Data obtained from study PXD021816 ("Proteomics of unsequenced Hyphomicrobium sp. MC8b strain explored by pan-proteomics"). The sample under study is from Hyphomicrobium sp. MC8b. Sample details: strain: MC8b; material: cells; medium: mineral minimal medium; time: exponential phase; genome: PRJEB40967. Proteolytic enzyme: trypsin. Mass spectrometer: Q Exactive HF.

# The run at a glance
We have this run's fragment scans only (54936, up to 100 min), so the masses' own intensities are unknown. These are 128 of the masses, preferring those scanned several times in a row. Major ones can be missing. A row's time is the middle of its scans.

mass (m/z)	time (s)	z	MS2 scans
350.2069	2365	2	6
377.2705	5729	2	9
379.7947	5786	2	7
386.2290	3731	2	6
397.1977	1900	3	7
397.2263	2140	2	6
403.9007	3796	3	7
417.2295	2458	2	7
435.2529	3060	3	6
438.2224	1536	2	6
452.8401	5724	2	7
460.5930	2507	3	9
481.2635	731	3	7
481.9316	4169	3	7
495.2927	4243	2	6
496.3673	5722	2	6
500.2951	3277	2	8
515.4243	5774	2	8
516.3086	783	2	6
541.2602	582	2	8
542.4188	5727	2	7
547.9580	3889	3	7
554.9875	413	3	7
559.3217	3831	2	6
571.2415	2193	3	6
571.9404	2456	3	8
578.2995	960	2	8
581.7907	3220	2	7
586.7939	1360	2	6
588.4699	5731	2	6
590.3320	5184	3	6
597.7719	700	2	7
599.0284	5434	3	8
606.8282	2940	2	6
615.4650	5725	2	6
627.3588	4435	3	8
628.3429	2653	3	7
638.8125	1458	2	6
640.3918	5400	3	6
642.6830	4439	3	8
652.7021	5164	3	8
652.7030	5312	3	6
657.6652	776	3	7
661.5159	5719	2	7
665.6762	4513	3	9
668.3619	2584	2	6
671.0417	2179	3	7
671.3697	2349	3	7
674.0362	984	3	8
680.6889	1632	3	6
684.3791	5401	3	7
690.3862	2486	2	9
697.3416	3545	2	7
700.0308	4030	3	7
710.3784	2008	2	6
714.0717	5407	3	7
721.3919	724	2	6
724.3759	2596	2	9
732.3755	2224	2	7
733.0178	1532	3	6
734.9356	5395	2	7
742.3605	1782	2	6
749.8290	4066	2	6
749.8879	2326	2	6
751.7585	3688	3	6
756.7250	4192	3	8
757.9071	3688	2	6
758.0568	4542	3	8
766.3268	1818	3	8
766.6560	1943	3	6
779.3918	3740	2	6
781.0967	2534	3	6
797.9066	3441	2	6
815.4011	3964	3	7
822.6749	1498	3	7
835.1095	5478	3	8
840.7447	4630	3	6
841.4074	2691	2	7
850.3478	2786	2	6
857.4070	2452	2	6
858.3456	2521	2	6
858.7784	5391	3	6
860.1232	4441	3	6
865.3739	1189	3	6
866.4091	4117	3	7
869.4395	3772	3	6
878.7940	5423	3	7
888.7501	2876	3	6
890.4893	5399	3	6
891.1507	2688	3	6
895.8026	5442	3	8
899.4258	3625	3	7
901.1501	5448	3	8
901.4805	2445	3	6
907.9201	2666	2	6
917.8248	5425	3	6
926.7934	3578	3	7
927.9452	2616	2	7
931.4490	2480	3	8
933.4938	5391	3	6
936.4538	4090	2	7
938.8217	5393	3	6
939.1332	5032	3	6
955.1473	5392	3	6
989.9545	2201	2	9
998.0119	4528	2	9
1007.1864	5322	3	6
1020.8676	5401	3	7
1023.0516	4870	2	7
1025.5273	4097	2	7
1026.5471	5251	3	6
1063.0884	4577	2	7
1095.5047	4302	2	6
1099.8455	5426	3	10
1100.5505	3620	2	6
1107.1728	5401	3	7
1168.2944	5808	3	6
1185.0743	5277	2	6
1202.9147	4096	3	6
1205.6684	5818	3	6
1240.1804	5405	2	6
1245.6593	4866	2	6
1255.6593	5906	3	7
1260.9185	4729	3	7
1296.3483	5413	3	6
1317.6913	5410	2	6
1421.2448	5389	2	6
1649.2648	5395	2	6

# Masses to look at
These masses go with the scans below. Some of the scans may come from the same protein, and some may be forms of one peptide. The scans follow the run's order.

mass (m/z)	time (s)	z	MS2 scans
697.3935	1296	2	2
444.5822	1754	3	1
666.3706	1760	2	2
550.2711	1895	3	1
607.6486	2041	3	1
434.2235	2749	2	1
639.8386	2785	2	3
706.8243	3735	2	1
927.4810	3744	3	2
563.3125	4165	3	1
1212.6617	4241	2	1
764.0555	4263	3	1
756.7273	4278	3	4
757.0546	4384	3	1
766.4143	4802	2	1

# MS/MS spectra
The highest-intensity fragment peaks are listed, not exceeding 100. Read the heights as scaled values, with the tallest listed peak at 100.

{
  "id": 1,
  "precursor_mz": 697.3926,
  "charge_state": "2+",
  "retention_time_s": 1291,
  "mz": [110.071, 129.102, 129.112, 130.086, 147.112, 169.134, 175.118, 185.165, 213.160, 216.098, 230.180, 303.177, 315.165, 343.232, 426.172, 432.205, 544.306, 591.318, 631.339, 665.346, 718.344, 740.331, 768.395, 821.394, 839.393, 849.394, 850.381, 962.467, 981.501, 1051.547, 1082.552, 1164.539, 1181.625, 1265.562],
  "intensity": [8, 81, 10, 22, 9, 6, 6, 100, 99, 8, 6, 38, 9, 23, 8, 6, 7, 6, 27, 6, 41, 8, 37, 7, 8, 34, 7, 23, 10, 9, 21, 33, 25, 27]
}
Leading candidate: VIVTNVHSSNPVK
Confidence: confident
Source protein: SAM-dependent methyltransferase (HYPDE_31533, N0BBV0, Hyphomicrobium denitrificans)
Ion assignments: 110.07 -> immonium H; 129.10 -> y1-H2O; 130.09 -> y1-NH3; 147.11 -> y1; 185.17 -> a2; 213.16 -> b2; 216.10 -> int. TN; 315.17 -> int. VTN; 343.23 -> y3; 426.17 -> int. HSSN; 544.31 -> y5; 591.32 -> y11++; 631.34 -> y6; 768.40 -> y7; 981.50 -> y9; 1051.55 -> b10; 1082.55 -> y10; 1181.63 -> y11

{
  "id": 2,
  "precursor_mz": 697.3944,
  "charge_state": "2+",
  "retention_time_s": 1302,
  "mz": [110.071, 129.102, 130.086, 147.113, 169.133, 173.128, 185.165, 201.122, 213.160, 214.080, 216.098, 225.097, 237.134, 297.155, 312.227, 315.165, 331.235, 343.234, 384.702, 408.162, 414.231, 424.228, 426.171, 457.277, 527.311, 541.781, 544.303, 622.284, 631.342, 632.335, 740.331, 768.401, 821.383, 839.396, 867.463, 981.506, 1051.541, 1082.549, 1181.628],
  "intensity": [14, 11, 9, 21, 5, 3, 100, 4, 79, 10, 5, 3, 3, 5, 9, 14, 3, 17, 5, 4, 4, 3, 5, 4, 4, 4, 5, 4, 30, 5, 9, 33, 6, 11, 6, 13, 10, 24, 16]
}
Same precursor as scan 1 and at about the same time. Shared peaks include that scan's y1, y3, y5, y6, y7, y9, y10 and y11.
Leading candidate: VIVTNVHSSNPVK
Confidence: confident
Source protein: SAM-dependent methyltransferase (HYPDE_31533, N0BBV0, Hyphomicrobium denitrificans)
Ion assignments: 110.07 -> immonium H; 129.10 -> y1-H2O; 130.09 -> y1-NH3; 147.11 -> y1; 173.13 -> int. VT-CO; 185.17 -> a2; 201.12 -> int. VT; 213.16 -> b2; 216.10 -> int. TN; 225.10 -> int. HS; 237.13 -> int. VH; 297.16 -> int. VTN-H2O; 312.23 -> b3; 315.17 -> int. VTN; 343.23 -> y3; 384.70 -> y7++; 414.23 -> int. VTNV; 426.17 -> int. HSSN; 457.28 -> y4; 527.31 -> b5; 541.78 -> y10++; 544.30 -> y5; 631.34 -> y6; 768.40 -> y7; 867.46 -> y8; 981.51 -> y9; 1051.54 -> b10; 1082.55 -> y10; 1181.63 -> y11

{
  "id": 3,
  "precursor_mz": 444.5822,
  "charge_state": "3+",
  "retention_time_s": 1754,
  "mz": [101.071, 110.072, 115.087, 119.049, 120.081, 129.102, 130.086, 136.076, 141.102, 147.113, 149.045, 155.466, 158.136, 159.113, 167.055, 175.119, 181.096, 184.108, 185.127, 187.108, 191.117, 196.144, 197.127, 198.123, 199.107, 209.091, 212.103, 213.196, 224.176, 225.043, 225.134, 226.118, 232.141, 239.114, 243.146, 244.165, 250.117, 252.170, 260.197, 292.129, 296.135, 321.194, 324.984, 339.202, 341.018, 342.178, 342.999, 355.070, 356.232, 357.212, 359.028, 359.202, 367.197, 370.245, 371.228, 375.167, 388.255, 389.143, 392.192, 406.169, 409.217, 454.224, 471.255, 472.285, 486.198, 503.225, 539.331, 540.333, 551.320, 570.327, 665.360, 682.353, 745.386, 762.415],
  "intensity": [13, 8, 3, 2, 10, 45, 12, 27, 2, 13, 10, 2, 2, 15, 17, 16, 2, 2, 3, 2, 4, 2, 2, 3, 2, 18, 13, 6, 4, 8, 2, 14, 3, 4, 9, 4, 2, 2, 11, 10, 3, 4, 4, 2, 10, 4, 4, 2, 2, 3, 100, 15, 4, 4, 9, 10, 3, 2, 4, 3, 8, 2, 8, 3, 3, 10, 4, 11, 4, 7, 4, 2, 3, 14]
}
Leading candidate: VNKLDPNYQLK
Confidence: confident
Source protein: SAM-dependent methyltransferase (HYPDE_31533, N0BBV0, Hyphomicrobium denitrificans)
Ion assignments: 101.07 -> immonium Q; 129.10 -> y1-H2O; 130.09 -> y1-NH3; 136.08 -> immonium Y; 147.11 -> y1; 260.20 -> y2; 370.25 -> y3-H2O; 371.23 -> y3-NH3; 388.26 -> y3; 551.32 -> y4; 570.33 -> b5; 665.36 -> y5; 745.39 -> y6-NH3; 762.42 -> y6

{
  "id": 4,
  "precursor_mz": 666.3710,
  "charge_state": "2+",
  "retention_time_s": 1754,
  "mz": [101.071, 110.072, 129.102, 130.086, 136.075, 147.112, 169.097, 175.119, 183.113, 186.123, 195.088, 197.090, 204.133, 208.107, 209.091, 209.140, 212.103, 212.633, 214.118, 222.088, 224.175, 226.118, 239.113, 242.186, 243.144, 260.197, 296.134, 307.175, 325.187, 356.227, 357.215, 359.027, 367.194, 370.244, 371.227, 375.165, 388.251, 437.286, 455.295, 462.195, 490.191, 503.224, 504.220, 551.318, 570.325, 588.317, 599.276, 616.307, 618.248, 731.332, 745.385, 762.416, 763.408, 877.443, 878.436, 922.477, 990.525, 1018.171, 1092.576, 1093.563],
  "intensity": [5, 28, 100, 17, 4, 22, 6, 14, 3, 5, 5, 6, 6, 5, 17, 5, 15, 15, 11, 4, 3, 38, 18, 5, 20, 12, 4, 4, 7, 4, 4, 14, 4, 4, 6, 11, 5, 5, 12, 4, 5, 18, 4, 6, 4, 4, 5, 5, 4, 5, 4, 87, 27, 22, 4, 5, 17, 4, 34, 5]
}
Same neutral mass as scan 3, in a different charge state and at about the same time. The peaks in common include that scan's b5, y1, y2, y3, y4 and y6.
Leading candidate: VNKLDPNYQLK
Confidence: confident
Source protein: SAM-dependent methyltransferase (HYPDE_31533, N0BBV0, Hyphomicrobium denitrificans)
Ion assignments: 101.07 -> immonium Q; 129.10 -> y1-H2O; 130.09 -> y1-NH3; 136.08 -> immonium Y; 147.11 -> y1; 186.12 -> a2; 197.09 -> b2-NH3; 214.12 -> b2; 242.19 -> y2-H2O; 260.20 -> y2; 325.19 -> b3-NH3; 356.23 -> int. NKL; 357.22 -> int. KLD; 370.24 -> y3-H2O; 371.23 -> y3-NH3; 375.17 -> int. PNY; 388.25 -> y3; 437.29 -> b4-H2O; 455.30 -> b4; 490.19 -> int. DPNY; 503.22 -> int. PNYQ; 551.32 -> y4; 570.33 -> b5; 616.31 -> int. PNYQL; 745.39 -> y6-NH3; 762.42 -> y6; 763.41 -> b7-H2O; 877.44 -> y7; 990.53 -> y8

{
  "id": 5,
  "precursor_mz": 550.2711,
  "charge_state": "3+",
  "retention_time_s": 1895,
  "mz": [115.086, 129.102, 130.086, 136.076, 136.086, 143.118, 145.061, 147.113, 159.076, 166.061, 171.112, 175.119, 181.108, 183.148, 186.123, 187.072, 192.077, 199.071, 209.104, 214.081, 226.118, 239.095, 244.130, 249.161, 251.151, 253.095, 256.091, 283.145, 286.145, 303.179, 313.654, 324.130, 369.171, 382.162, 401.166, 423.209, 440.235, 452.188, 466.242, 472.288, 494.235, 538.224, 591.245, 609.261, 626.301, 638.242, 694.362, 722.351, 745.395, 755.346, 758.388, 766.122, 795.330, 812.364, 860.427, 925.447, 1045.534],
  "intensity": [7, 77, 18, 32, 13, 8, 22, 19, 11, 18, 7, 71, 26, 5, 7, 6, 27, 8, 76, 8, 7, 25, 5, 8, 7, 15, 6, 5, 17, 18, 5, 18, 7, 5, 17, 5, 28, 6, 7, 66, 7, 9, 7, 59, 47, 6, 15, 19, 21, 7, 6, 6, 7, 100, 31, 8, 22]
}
Leading candidate: AHDGIDLIGEGEHQR via the M+2 peak
Confidence: confident
Source protein: Fluoroacetyl-CoA thioesterase (SAMN04488557_2068, A0A1I7NG62, Hyphomicrobium facile)
Ion assignments: 143.12 -> int. GI-CO; 159.08 -> int. GE-CO; 171.11 -> int. GI; 175.12 -> y1; 181.11 -> a2; 187.07 -> int. GE; 209.10 -> b2; 253.10 -> int. HD; 303.18 -> y2; 313.65 -> y5++; 324.13 -> b3; 369.17 -> y6-H2O++; 401.17 -> int. DGID; 423.21 -> y3-NH3; 440.24 -> y3; 452.19 -> int. GEHQ; 466.24 -> a5; 494.24 -> b5; 609.26 -> b6; 626.30 -> y5; 722.35 -> b7; 755.35 -> y6; 795.33 -> y7-NH3; 812.36 -> y7; 925.45 -> y8

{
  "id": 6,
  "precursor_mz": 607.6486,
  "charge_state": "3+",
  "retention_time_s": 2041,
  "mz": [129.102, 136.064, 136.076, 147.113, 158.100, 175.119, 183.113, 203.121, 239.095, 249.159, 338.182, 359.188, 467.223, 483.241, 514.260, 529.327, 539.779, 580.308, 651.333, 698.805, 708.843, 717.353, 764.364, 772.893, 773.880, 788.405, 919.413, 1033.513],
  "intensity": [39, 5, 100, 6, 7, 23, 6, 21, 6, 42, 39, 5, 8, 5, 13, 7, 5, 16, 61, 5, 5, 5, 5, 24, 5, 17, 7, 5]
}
Leading candidate: YLKDLREDAHIEYR
Confidence: confident
Source protein: Peptidyl-prolyl cis-trans isomerase SurA (SAMN04488557_3999, A0A1I7NWD4, Hyphomicrobium facile)
Ion assignments: 136.08 -> immonium Y; 175.12 -> y1; 249.16 -> a2; 338.18 -> y2; 359.19 -> y5++; 467.22 -> y3; 514.26 -> int. DLRE; 580.31 -> y4; 651.33 -> y10++; 708.84 -> y11++; 772.89 -> y12++; 788.41 -> y6

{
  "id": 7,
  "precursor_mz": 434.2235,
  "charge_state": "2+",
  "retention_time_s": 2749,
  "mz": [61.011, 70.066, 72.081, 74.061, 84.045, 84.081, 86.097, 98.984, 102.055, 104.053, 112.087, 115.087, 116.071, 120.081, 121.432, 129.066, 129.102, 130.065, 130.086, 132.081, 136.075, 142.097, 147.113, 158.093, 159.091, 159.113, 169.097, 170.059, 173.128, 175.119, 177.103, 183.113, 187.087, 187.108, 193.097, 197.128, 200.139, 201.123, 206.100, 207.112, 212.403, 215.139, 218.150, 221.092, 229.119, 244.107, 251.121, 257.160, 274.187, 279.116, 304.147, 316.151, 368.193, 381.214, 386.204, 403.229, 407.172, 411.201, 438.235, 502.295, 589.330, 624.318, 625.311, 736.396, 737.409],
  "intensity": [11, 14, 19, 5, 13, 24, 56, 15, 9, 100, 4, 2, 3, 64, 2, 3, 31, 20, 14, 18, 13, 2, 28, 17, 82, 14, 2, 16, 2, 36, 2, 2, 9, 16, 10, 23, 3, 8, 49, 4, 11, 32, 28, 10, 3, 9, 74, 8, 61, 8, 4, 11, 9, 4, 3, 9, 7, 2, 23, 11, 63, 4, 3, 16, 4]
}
Leading candidate: MFSVEVR
Confidence: confident
Source protein: 6-carboxy-5,6,7,8-tetrahydropterin synthase (HYPDE_31613, N0B717, Hyphomicrobium denitrificans)
Ion assignments: 72.08 -> immonium V; 84.05 -> immonium E-H2O; 102.06 -> immonium E; 104.05 -> immonium M; 112.09 -> immonium R-NH3; 120.08 -> immonium F; 158.09 -> y1-NH3; 159.11 -> int. SV-CO; 169.10 -> int. SV-H2O; 175.12 -> y1; 187.11 -> int. SV; 201.12 -> int. VE-CO; 229.12 -> int. VE; 251.12 -> a2; 257.16 -> y2-NH3; 274.19 -> y2; 279.12 -> b2; 316.15 -> int. SVE; 386.20 -> y3-NH3; 403.23 -> y3; 502.30 -> y4; 589.33 -> y5; 736.40 -> y6

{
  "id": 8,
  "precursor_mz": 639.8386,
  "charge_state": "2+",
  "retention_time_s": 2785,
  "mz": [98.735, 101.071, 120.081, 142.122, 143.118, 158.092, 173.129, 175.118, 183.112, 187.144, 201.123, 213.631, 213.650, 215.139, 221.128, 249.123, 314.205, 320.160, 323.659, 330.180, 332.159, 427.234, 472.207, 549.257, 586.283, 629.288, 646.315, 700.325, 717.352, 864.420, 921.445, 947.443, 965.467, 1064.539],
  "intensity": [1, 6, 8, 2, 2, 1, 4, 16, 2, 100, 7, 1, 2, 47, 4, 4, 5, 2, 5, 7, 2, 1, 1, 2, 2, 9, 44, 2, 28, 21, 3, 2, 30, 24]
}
Leading candidate: TIVTFAPSSAER
Confidence: confident
Source protein: cysteine synthase (SAMN04488557_3433, A0A1I7NTL5, Hyphomicrobium facile)
Ion assignments: 120.08 -> immonium F; 158.09 -> y1-NH3; 173.13 -> int. VT-CO; 175.12 -> y1; 183.11 -> int. VT-H2O; 187.14 -> a2; 201.12 -> int. VT; 215.14 -> b2; 221.13 -> int. TF-CO; 249.12 -> int. TF; 314.21 -> b3; 320.16 -> int. TFA; 323.66 -> y6++; 472.21 -> int. PSSAE; 549.26 -> y5; 629.29 -> y6-NH3; 646.32 -> y6; 700.33 -> y7-NH3; 717.35 -> y7; 864.42 -> y8; 965.47 -> y9; 1064.54 -> y10

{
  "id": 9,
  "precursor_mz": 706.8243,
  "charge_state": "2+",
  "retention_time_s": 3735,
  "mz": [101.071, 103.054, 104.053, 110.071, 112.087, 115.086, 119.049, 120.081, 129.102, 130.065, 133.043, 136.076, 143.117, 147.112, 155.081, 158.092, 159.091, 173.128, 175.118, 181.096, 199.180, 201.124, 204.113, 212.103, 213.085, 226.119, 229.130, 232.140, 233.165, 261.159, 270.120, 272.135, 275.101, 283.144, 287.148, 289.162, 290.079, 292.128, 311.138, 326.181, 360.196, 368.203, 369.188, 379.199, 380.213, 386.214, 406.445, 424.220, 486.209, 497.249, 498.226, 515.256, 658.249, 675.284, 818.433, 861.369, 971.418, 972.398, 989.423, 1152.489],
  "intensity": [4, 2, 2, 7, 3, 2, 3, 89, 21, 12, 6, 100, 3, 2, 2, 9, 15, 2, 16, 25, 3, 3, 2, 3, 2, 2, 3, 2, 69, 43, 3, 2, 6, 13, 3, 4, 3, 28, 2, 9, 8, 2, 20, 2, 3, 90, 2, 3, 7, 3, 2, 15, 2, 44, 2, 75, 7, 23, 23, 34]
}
Leading candidate: LFYQWC[Carbamidomethyl]EPGGR
Confidence: confident
Source protein: SAM-dependent methyltransferase (HYPDE_31533, N0BBV0, Hyphomicrobium denitrificans)
Ion assignments: 101.07 -> immonium Q; 112.09 -> immonium R-NH3; 120.08 -> immonium F; 133.04 -> immonium C(cam); 136.08 -> immonium Y; 155.08 -> int. PG; 158.09 -> y1-NH3; 159.09 -> immonium W; 175.12 -> y1; 212.10 -> int. PGG; 232.14 -> y2; 233.17 -> a2; 261.16 -> b2; 272.14 -> y3-NH3; 283.14 -> int. FY-CO; 289.16 -> y3; 290.08 -> int. C[Carbamidomethyl]E; 292.13 -> int. YQ; 311.14 -> int. FY; 368.20 -> y4-H2O; 369.19 -> y4-NH3; 386.21 -> y4; 424.22 -> b3; 486.21 -> y8-H2O++; 497.25 -> y5-H2O; 498.23 -> y5-NH3; 515.26 -> y5; 675.28 -> y6; 861.37 -> y7; 971.42 -> y8-H2O; 972.40 -> y8-NH3; 989.42 -> y8; 1152.49 -> y9

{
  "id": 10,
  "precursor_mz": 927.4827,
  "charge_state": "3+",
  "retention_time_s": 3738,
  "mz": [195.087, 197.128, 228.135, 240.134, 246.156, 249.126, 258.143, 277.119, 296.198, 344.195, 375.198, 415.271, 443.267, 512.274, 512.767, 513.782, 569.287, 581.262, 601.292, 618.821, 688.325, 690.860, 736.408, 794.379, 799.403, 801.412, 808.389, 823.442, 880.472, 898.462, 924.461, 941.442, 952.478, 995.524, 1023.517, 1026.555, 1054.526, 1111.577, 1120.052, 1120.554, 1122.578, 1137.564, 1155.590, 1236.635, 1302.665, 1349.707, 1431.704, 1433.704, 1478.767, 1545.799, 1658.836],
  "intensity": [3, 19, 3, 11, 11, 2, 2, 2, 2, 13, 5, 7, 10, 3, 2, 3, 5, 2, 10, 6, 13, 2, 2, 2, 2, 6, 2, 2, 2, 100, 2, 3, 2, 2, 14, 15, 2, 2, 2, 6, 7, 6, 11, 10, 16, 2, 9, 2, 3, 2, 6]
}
Leading candidate: no reliable match

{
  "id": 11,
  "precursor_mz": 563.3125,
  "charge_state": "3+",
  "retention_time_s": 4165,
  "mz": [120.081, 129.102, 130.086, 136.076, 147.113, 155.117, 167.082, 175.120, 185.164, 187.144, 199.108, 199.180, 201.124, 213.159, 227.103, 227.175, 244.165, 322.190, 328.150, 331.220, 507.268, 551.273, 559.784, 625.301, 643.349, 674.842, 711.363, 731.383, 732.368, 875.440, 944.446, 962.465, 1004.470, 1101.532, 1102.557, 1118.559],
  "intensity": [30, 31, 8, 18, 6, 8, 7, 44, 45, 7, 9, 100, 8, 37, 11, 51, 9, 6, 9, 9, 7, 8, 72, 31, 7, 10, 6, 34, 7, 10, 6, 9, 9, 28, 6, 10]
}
Leading candidate: LILVMPETMSIERR
Confidence: tentative
Runners-up: LILVMPETMSLERR (tentative)
Mass alone cannot separate the I and L versions.
Source protein: cysteine synthase (SAMN04488557_3433, A0A1I7NTL5, Hyphomicrobium facile)
Ion assignments, assuming the first: 175.12 -> y1; 185.16 -> int. LV-CO; 199.11 -> int. PE-CO; 199.18 -> a2; 201.12 -> int. SI; 213.16 -> int. LV; 227.10 -> int. PE; 227.18 -> b2; 328.15 -> int. PET; 331.22 -> y2; 551.27 -> y9-NH3++; 559.78 -> y9++; 625.30 -> y10++; 643.35 -> y5-NH3; 674.84 -> y11++; 731.38 -> y12++; 875.44 -> y7-NH3; 1004.47 -> y8-NH3; 1101.53 -> y9-NH3; 1118.56 -> y9

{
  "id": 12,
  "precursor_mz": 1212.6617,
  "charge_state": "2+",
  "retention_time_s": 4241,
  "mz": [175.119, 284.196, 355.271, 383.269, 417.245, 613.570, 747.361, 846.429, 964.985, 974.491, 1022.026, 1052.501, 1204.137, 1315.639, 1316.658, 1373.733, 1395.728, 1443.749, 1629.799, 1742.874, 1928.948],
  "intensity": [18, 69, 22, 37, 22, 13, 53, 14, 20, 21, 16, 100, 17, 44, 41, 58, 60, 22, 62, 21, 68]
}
Leading candidate: no confident match

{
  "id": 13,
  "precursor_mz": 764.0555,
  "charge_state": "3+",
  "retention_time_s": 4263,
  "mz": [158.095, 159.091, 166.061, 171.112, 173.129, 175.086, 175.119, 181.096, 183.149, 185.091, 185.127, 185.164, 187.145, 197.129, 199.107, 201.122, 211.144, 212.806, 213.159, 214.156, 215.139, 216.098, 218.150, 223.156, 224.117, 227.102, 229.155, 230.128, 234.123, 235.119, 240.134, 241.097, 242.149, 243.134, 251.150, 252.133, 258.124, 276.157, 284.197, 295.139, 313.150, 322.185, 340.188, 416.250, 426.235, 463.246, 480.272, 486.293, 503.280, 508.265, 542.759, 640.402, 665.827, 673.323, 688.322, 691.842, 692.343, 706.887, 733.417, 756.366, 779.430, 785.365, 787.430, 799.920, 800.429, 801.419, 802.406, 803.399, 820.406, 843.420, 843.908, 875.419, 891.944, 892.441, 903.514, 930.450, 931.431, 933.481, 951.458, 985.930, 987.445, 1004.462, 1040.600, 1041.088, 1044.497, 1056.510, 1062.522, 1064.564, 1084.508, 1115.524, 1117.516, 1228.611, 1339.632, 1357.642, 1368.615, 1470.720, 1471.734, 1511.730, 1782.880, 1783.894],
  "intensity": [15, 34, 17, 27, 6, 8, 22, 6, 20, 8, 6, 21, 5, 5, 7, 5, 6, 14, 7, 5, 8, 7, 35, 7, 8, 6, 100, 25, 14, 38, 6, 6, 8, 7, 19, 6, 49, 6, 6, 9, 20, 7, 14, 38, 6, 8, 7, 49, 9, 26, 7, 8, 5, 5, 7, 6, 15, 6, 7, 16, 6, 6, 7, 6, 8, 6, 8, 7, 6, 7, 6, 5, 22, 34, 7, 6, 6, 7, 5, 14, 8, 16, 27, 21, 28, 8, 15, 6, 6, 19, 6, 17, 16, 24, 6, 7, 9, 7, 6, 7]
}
Leading candidate: WAIHPSQIELANEIYSPTAK with a sodium ion in place of a proton (+21.982 Da); the site is not settled
Confidence: fairly confident
Ion assignments: 159.09 -> immonium W; 201.12 -> y2-NH3; 218.15 -> y2; 230.13 -> a2; 258.12 -> b2; 295.14 -> int. PSQ-H2O; 313.15 -> int. PSQ; 322.19 -> int. AIH; 416.25 -> y4; 426.24 -> int. PSQI; 480.27 -> a4; 503.28 -> y5; 508.27 -> b4; 692.34 -> b6; 756.37 -> b13++; 779.43 -> y7; 799.92 -> y14++; 802.41 -> b7-H2O; 803.40 -> b7-NH3; 820.41 -> b7; 843.42 -> y15++; 891.94 -> y16++; 892.44 -> y16++ isotope; 930.45 -> y8; 933.48 -> b8; 951.46 -> y17-H2O++; 1044.50 -> y9; 1062.52 -> b9; 1115.52 -> y10; 1228.61 -> y11; 1339.63 -> y12-H2O; 1357.64 -> y12; 1470.72 -> y13; 1471.73 -> y13 isotope; 1511.73 -> b13; 1782.88 -> y16; 1783.89 -> y16 isotope

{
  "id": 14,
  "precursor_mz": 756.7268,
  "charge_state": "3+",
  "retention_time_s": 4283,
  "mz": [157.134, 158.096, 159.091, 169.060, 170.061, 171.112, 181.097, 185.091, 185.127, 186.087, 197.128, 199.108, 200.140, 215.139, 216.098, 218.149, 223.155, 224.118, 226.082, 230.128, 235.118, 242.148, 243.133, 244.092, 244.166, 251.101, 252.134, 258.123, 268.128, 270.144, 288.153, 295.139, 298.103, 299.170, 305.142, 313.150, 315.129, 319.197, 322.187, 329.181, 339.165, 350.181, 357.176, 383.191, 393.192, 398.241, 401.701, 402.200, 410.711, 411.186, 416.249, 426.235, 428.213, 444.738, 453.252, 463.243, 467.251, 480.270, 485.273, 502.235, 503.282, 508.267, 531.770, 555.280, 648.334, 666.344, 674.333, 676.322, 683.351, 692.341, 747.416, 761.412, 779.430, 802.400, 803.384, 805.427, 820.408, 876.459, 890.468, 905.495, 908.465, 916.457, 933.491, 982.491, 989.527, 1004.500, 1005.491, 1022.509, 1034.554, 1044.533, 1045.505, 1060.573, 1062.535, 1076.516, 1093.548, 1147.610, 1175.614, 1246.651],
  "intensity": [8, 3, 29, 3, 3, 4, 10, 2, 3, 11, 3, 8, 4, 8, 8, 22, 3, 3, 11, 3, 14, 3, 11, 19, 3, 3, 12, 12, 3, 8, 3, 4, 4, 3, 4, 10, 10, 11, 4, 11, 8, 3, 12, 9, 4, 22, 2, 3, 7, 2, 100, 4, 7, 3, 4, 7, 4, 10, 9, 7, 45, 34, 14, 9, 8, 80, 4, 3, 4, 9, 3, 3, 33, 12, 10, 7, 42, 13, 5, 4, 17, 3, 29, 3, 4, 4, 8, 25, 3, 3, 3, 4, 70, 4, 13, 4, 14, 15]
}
Relative to scan 13, this peptide measures about 21.99 Da lighter. Recurring here: that scan's b6, b7, b8, b9, y2, y4, y5 and y7. Shifted by that mass: that scan's y8 to 908.47, y9 to 1022.51, y10 to 1093.55.
Leading candidate: WAIHPSQIELANEIYSPTAK
Confidence: confident
Ion assignments: 157.13 -> int. AI-CO; 159.09 -> immonium W; 171.11 -> int. PT-CO; 181.10 -> int. PT-H2O; 185.09 -> int. PS; 185.13 -> int. AI; 186.09 -> int. AN; 199.11 -> int. PT; 200.14 -> y2-H2O; 215.14 -> int. IE-CO; 216.10 -> int. SQ; 218.15 -> y2; 226.08 -> int. NE-H2O; 230.13 -> a2; 235.12 -> int. HP; 242.15 -> int. QI; 243.13 -> int. IE; 244.09 -> int. NE; 251.10 -> int. YS; 252.13 -> int. PTA-H2O; 258.12 -> b2; 270.14 -> int. PTA; 295.14 -> int. PSQ-H2O; 299.17 -> int. LAN; 313.15 -> int. PSQ; 315.13 -> int. ANE; 319.20 -> y3; 322.19 -> int. AIH; 329.18 -> int. SQI; 339.17 -> int. NEI-H2O; 357.18 -> int. NEI; 398.24 -> y4-H2O; 401.70 -> b7-H2O++; 402.20 -> b7-NH3++; 410.71 -> b7++; 416.25 -> y4; 426.24 -> int. PSQI; 428.21 -> int. ELAN; 467.25 -> b8++; 480.27 -> a4; 485.27 -> y5-H2O; 503.28 -> y5; 508.27 -> b4; 531.77 -> b9++; 555.28 -> int. PSQIE; 648.33 -> y6-H2O; 666.34 -> y6; 674.33 -> b6-H2O; 692.34 -> b6; 761.41 -> y7-H2O; 779.43 -> y7; 802.40 -> b7-H2O; 803.38 -> b7-NH3; 820.41 -> b7; 890.47 -> y8-H2O; 905.50 -> a8; 908.47 -> y8; 916.46 -> b8-NH3; 933.49 -> b8; 1004.50 -> y9-H2O; 1005.49 -> y9-NH3; 1022.51 -> y9; 1044.53 -> b9-H2O; 1045.51 -> b9-NH3; 1062.54 -> b9; 1076.52 -> y10-NH3; 1093.55 -> y10; 1175.61 -> b10; 1246.65 -> b11

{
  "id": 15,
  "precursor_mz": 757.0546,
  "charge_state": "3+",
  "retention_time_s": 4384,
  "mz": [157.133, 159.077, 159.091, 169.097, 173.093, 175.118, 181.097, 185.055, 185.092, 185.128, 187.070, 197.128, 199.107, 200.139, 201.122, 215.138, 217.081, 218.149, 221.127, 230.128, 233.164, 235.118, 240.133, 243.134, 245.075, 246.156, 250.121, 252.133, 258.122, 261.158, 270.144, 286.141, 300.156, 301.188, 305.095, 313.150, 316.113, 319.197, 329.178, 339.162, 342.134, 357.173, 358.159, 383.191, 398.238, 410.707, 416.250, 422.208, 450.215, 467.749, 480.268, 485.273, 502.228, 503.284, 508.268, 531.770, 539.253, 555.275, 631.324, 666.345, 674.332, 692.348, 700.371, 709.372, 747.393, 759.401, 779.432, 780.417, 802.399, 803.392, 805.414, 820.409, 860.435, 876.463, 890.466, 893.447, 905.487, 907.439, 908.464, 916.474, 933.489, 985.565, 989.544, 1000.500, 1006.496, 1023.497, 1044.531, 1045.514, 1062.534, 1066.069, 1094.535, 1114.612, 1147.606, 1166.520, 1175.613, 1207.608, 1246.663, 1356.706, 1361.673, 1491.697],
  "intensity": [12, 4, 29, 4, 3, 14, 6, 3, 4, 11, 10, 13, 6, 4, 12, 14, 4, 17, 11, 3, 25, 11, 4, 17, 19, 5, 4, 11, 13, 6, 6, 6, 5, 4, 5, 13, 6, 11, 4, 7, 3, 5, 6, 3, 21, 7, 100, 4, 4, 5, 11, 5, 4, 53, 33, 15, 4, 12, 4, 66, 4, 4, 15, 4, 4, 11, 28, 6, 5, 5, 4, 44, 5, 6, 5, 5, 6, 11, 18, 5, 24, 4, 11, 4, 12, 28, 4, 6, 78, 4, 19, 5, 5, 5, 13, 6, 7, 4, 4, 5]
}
Against scan 14, the neutral mass is about 0.98 Da heavier. The peaks in common include scan 14's b11, y2, y3, y4, y5, y6, y7 and y8. Moved by the same mass: that scan's y9 to 1023.50, y10 to 1094.54.
Leading candidate: WAIHPSQIELAN[Deamidated]EIYSPTAK
Confidence: confident
Ion assignments: 157.13 -> int. AI-CO; 159.08 -> int. AN[Deamidated]-CO; 159.09 -> immonium W; 173.09 -> int. TA; 181.10 -> int. PT-H2O; 185.09 -> int. PS; 185.13 -> int. AI; 187.07 -> int. AN[Deamidated]; 199.11 -> int. PT; 200.14 -> y2-H2O; 201.12 -> y2-NH3; 215.14 -> int. IE-CO; 217.08 -> int. N[Deamidated]E-CO; 218.15 -> y2; 230.13 -> a2; 235.12 -> int. HP; 243.13 -> int. IE; 245.08 -> int. N[Deamidated]E; 252.13 -> int. PTA-H2O; 258.12 -> b2; 270.14 -> int. PTA; 286.14 -> int. SPT; 300.16 -> int. LAN[Deamidated]; 301.19 -> y3-H2O; 313.15 -> int. PSQ; 316.11 -> int. AN[Deamidated]E; 319.20 -> y3; 329.18 -> int. SQI; 357.17 -> int. SPTA; 358.16 -> int. N[Deamidated]EI; 398.24 -> y4-H2O; 410.71 -> b7++; 416.25 -> y4; 480.27 -> a4; 485.27 -> y5-H2O; 503.28 -> y5; 508.27 -> b4; 531.77 -> b9++; 539.25 -> y10-NH3++; 555.28 -> int. PSQIE; 666.35 -> y6; 674.33 -> b6-H2O; 692.35 -> b6; 779.43 -> y7; 802.40 -> b14++; 803.39 -> b7-NH3; 820.41 -> b7; 890.47 -> y8-H2O; 908.46 -> y8; 916.47 -> b8-NH3; 933.49 -> b8; 1023.50 -> y9; 1044.53 -> b9-H2O; 1045.51 -> b9-NH3; 1062.53 -> b9; 1094.54 -> y10; 1175.61 -> b10; 1207.61 -> y11; 1246.66 -> b11; 1361.67 -> b12

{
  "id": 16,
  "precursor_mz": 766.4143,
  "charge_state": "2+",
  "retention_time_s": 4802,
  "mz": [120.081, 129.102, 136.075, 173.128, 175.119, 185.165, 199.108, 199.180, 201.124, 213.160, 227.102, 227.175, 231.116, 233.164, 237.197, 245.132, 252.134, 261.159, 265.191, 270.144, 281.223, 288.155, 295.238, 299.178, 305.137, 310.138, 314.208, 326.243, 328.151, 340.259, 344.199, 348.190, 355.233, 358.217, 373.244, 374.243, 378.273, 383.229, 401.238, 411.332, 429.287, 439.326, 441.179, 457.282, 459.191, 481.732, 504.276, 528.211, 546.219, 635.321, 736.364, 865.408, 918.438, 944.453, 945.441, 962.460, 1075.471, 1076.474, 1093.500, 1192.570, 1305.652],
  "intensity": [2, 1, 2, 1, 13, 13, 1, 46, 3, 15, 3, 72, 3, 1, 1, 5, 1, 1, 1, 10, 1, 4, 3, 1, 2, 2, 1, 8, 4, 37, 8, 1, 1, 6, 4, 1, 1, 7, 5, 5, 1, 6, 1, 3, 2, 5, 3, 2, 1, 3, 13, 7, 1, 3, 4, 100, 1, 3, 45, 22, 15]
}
Leading candidate: LILVMPETMSIER
Confidence: tentative
Runners-up: LILVMPETMSLER (tentative)
Mass alone cannot separate the I and L versions.
Source protein: cysteine synthase (SAMN04488557_3433, A0A1I7NTL5, Hyphomicrobium facile)
Ion assignments, assuming the first: 173.13 -> int. SI-CO; 175.12 -> y1; 185.17 -> int. LV-CO; 199.11 -> int. PE-CO; 199.18 -> a2; 201.12 -> int. SI; 213.16 -> int. LV; 227.10 -> int. PE; 227.18 -> b2; 231.12 -> int. VM; 310.14 -> int. PET-H2O; 326.24 -> int. ILV; 328.15 -> int. PET; 340.26 -> b3; 344.20 -> int. LVM; 411.33 -> a4; 439.33 -> b4; 457.28 -> int. ILVM; 459.19 -> int. MPET; 481.73 -> y8++; 504.28 -> y4; 546.22 -> int. PETMS; 635.32 -> y5; 736.36 -> y6; 865.41 -> y7; 944.45 -> y8-H2O; 945.44 -> y8-NH3; 962.46 -> y8; 1076.47 -> y9-NH3; 1093.50 -> y9; 1192.57 -> y10; 1305.65 -> y11

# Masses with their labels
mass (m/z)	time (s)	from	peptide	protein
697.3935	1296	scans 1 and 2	VIVTNVHSSNPVK	SAM-dependent methyltransferase (N0BBV0)
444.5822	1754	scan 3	VNKLDPNYQLK	SAM-dependent methyltransferase (N0BBV0)
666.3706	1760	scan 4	VNKLDPNYQLK	SAM-dependent methyltransferase (N0BBV0)
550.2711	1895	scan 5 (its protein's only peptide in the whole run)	AHDGIDLIGEGEHQR via the M+2 peak	Fluoroacetyl-CoA thioesterase (A0A1I7NG62) (rests on one peptide)
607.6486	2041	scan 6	YLKDLREDAHIEYR	Peptidyl-prolyl cis-trans isomerase SurA (A0A1I7NWD4)
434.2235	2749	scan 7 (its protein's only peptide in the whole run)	MFSVEVR	6-carboxy-5,6,7,8-tetrahydropterin synthase (N0B717) (rests on one peptide)
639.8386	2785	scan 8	TIVTFAPSSAER	cysteine synthase (A0A1I7NTL5)
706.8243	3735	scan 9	LFYQWC[Carbamidomethyl]EPGGR	SAM-dependent methyltransferase (N0BBV0)
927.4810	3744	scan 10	not assigned	-
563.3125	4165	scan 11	LILVMPETMSIERR (I or L uncertain)	cysteine synthase (A0A1I7NTL5)
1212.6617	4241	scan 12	not assigned	-
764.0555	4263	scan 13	WAIHPSQIELANEIYSPTAK plus a sodium ion in place of a proton (+21.982 Da), site not determined	-
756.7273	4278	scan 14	WAIHPSQIELANEIYSPTAK	-
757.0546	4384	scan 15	WAIHPSQIELAN[Deamidated]EIYSPTAK	-
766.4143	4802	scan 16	LILVMPETMSIER (I or L uncertain)	cysteine synthase (A0A1I7NTL5)

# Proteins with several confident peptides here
- Scans 1, 2, 3, 4 and 9: 3 peptides of SAM-dependent methyltransferase (HYPDE_31533, N0BBV0, Hyphomicrobium denitrificans). These scans cover residues 116-126 and 393-416 of its 465 residues.
- Scans 8, 11 and 16: 3 peptides of cysteine synthase (SAMN04488557_3433, A0A1I7NTL5, Hyphomicrobium facile). These scans cover residues 111-124 and 308-319 of its 333 residues.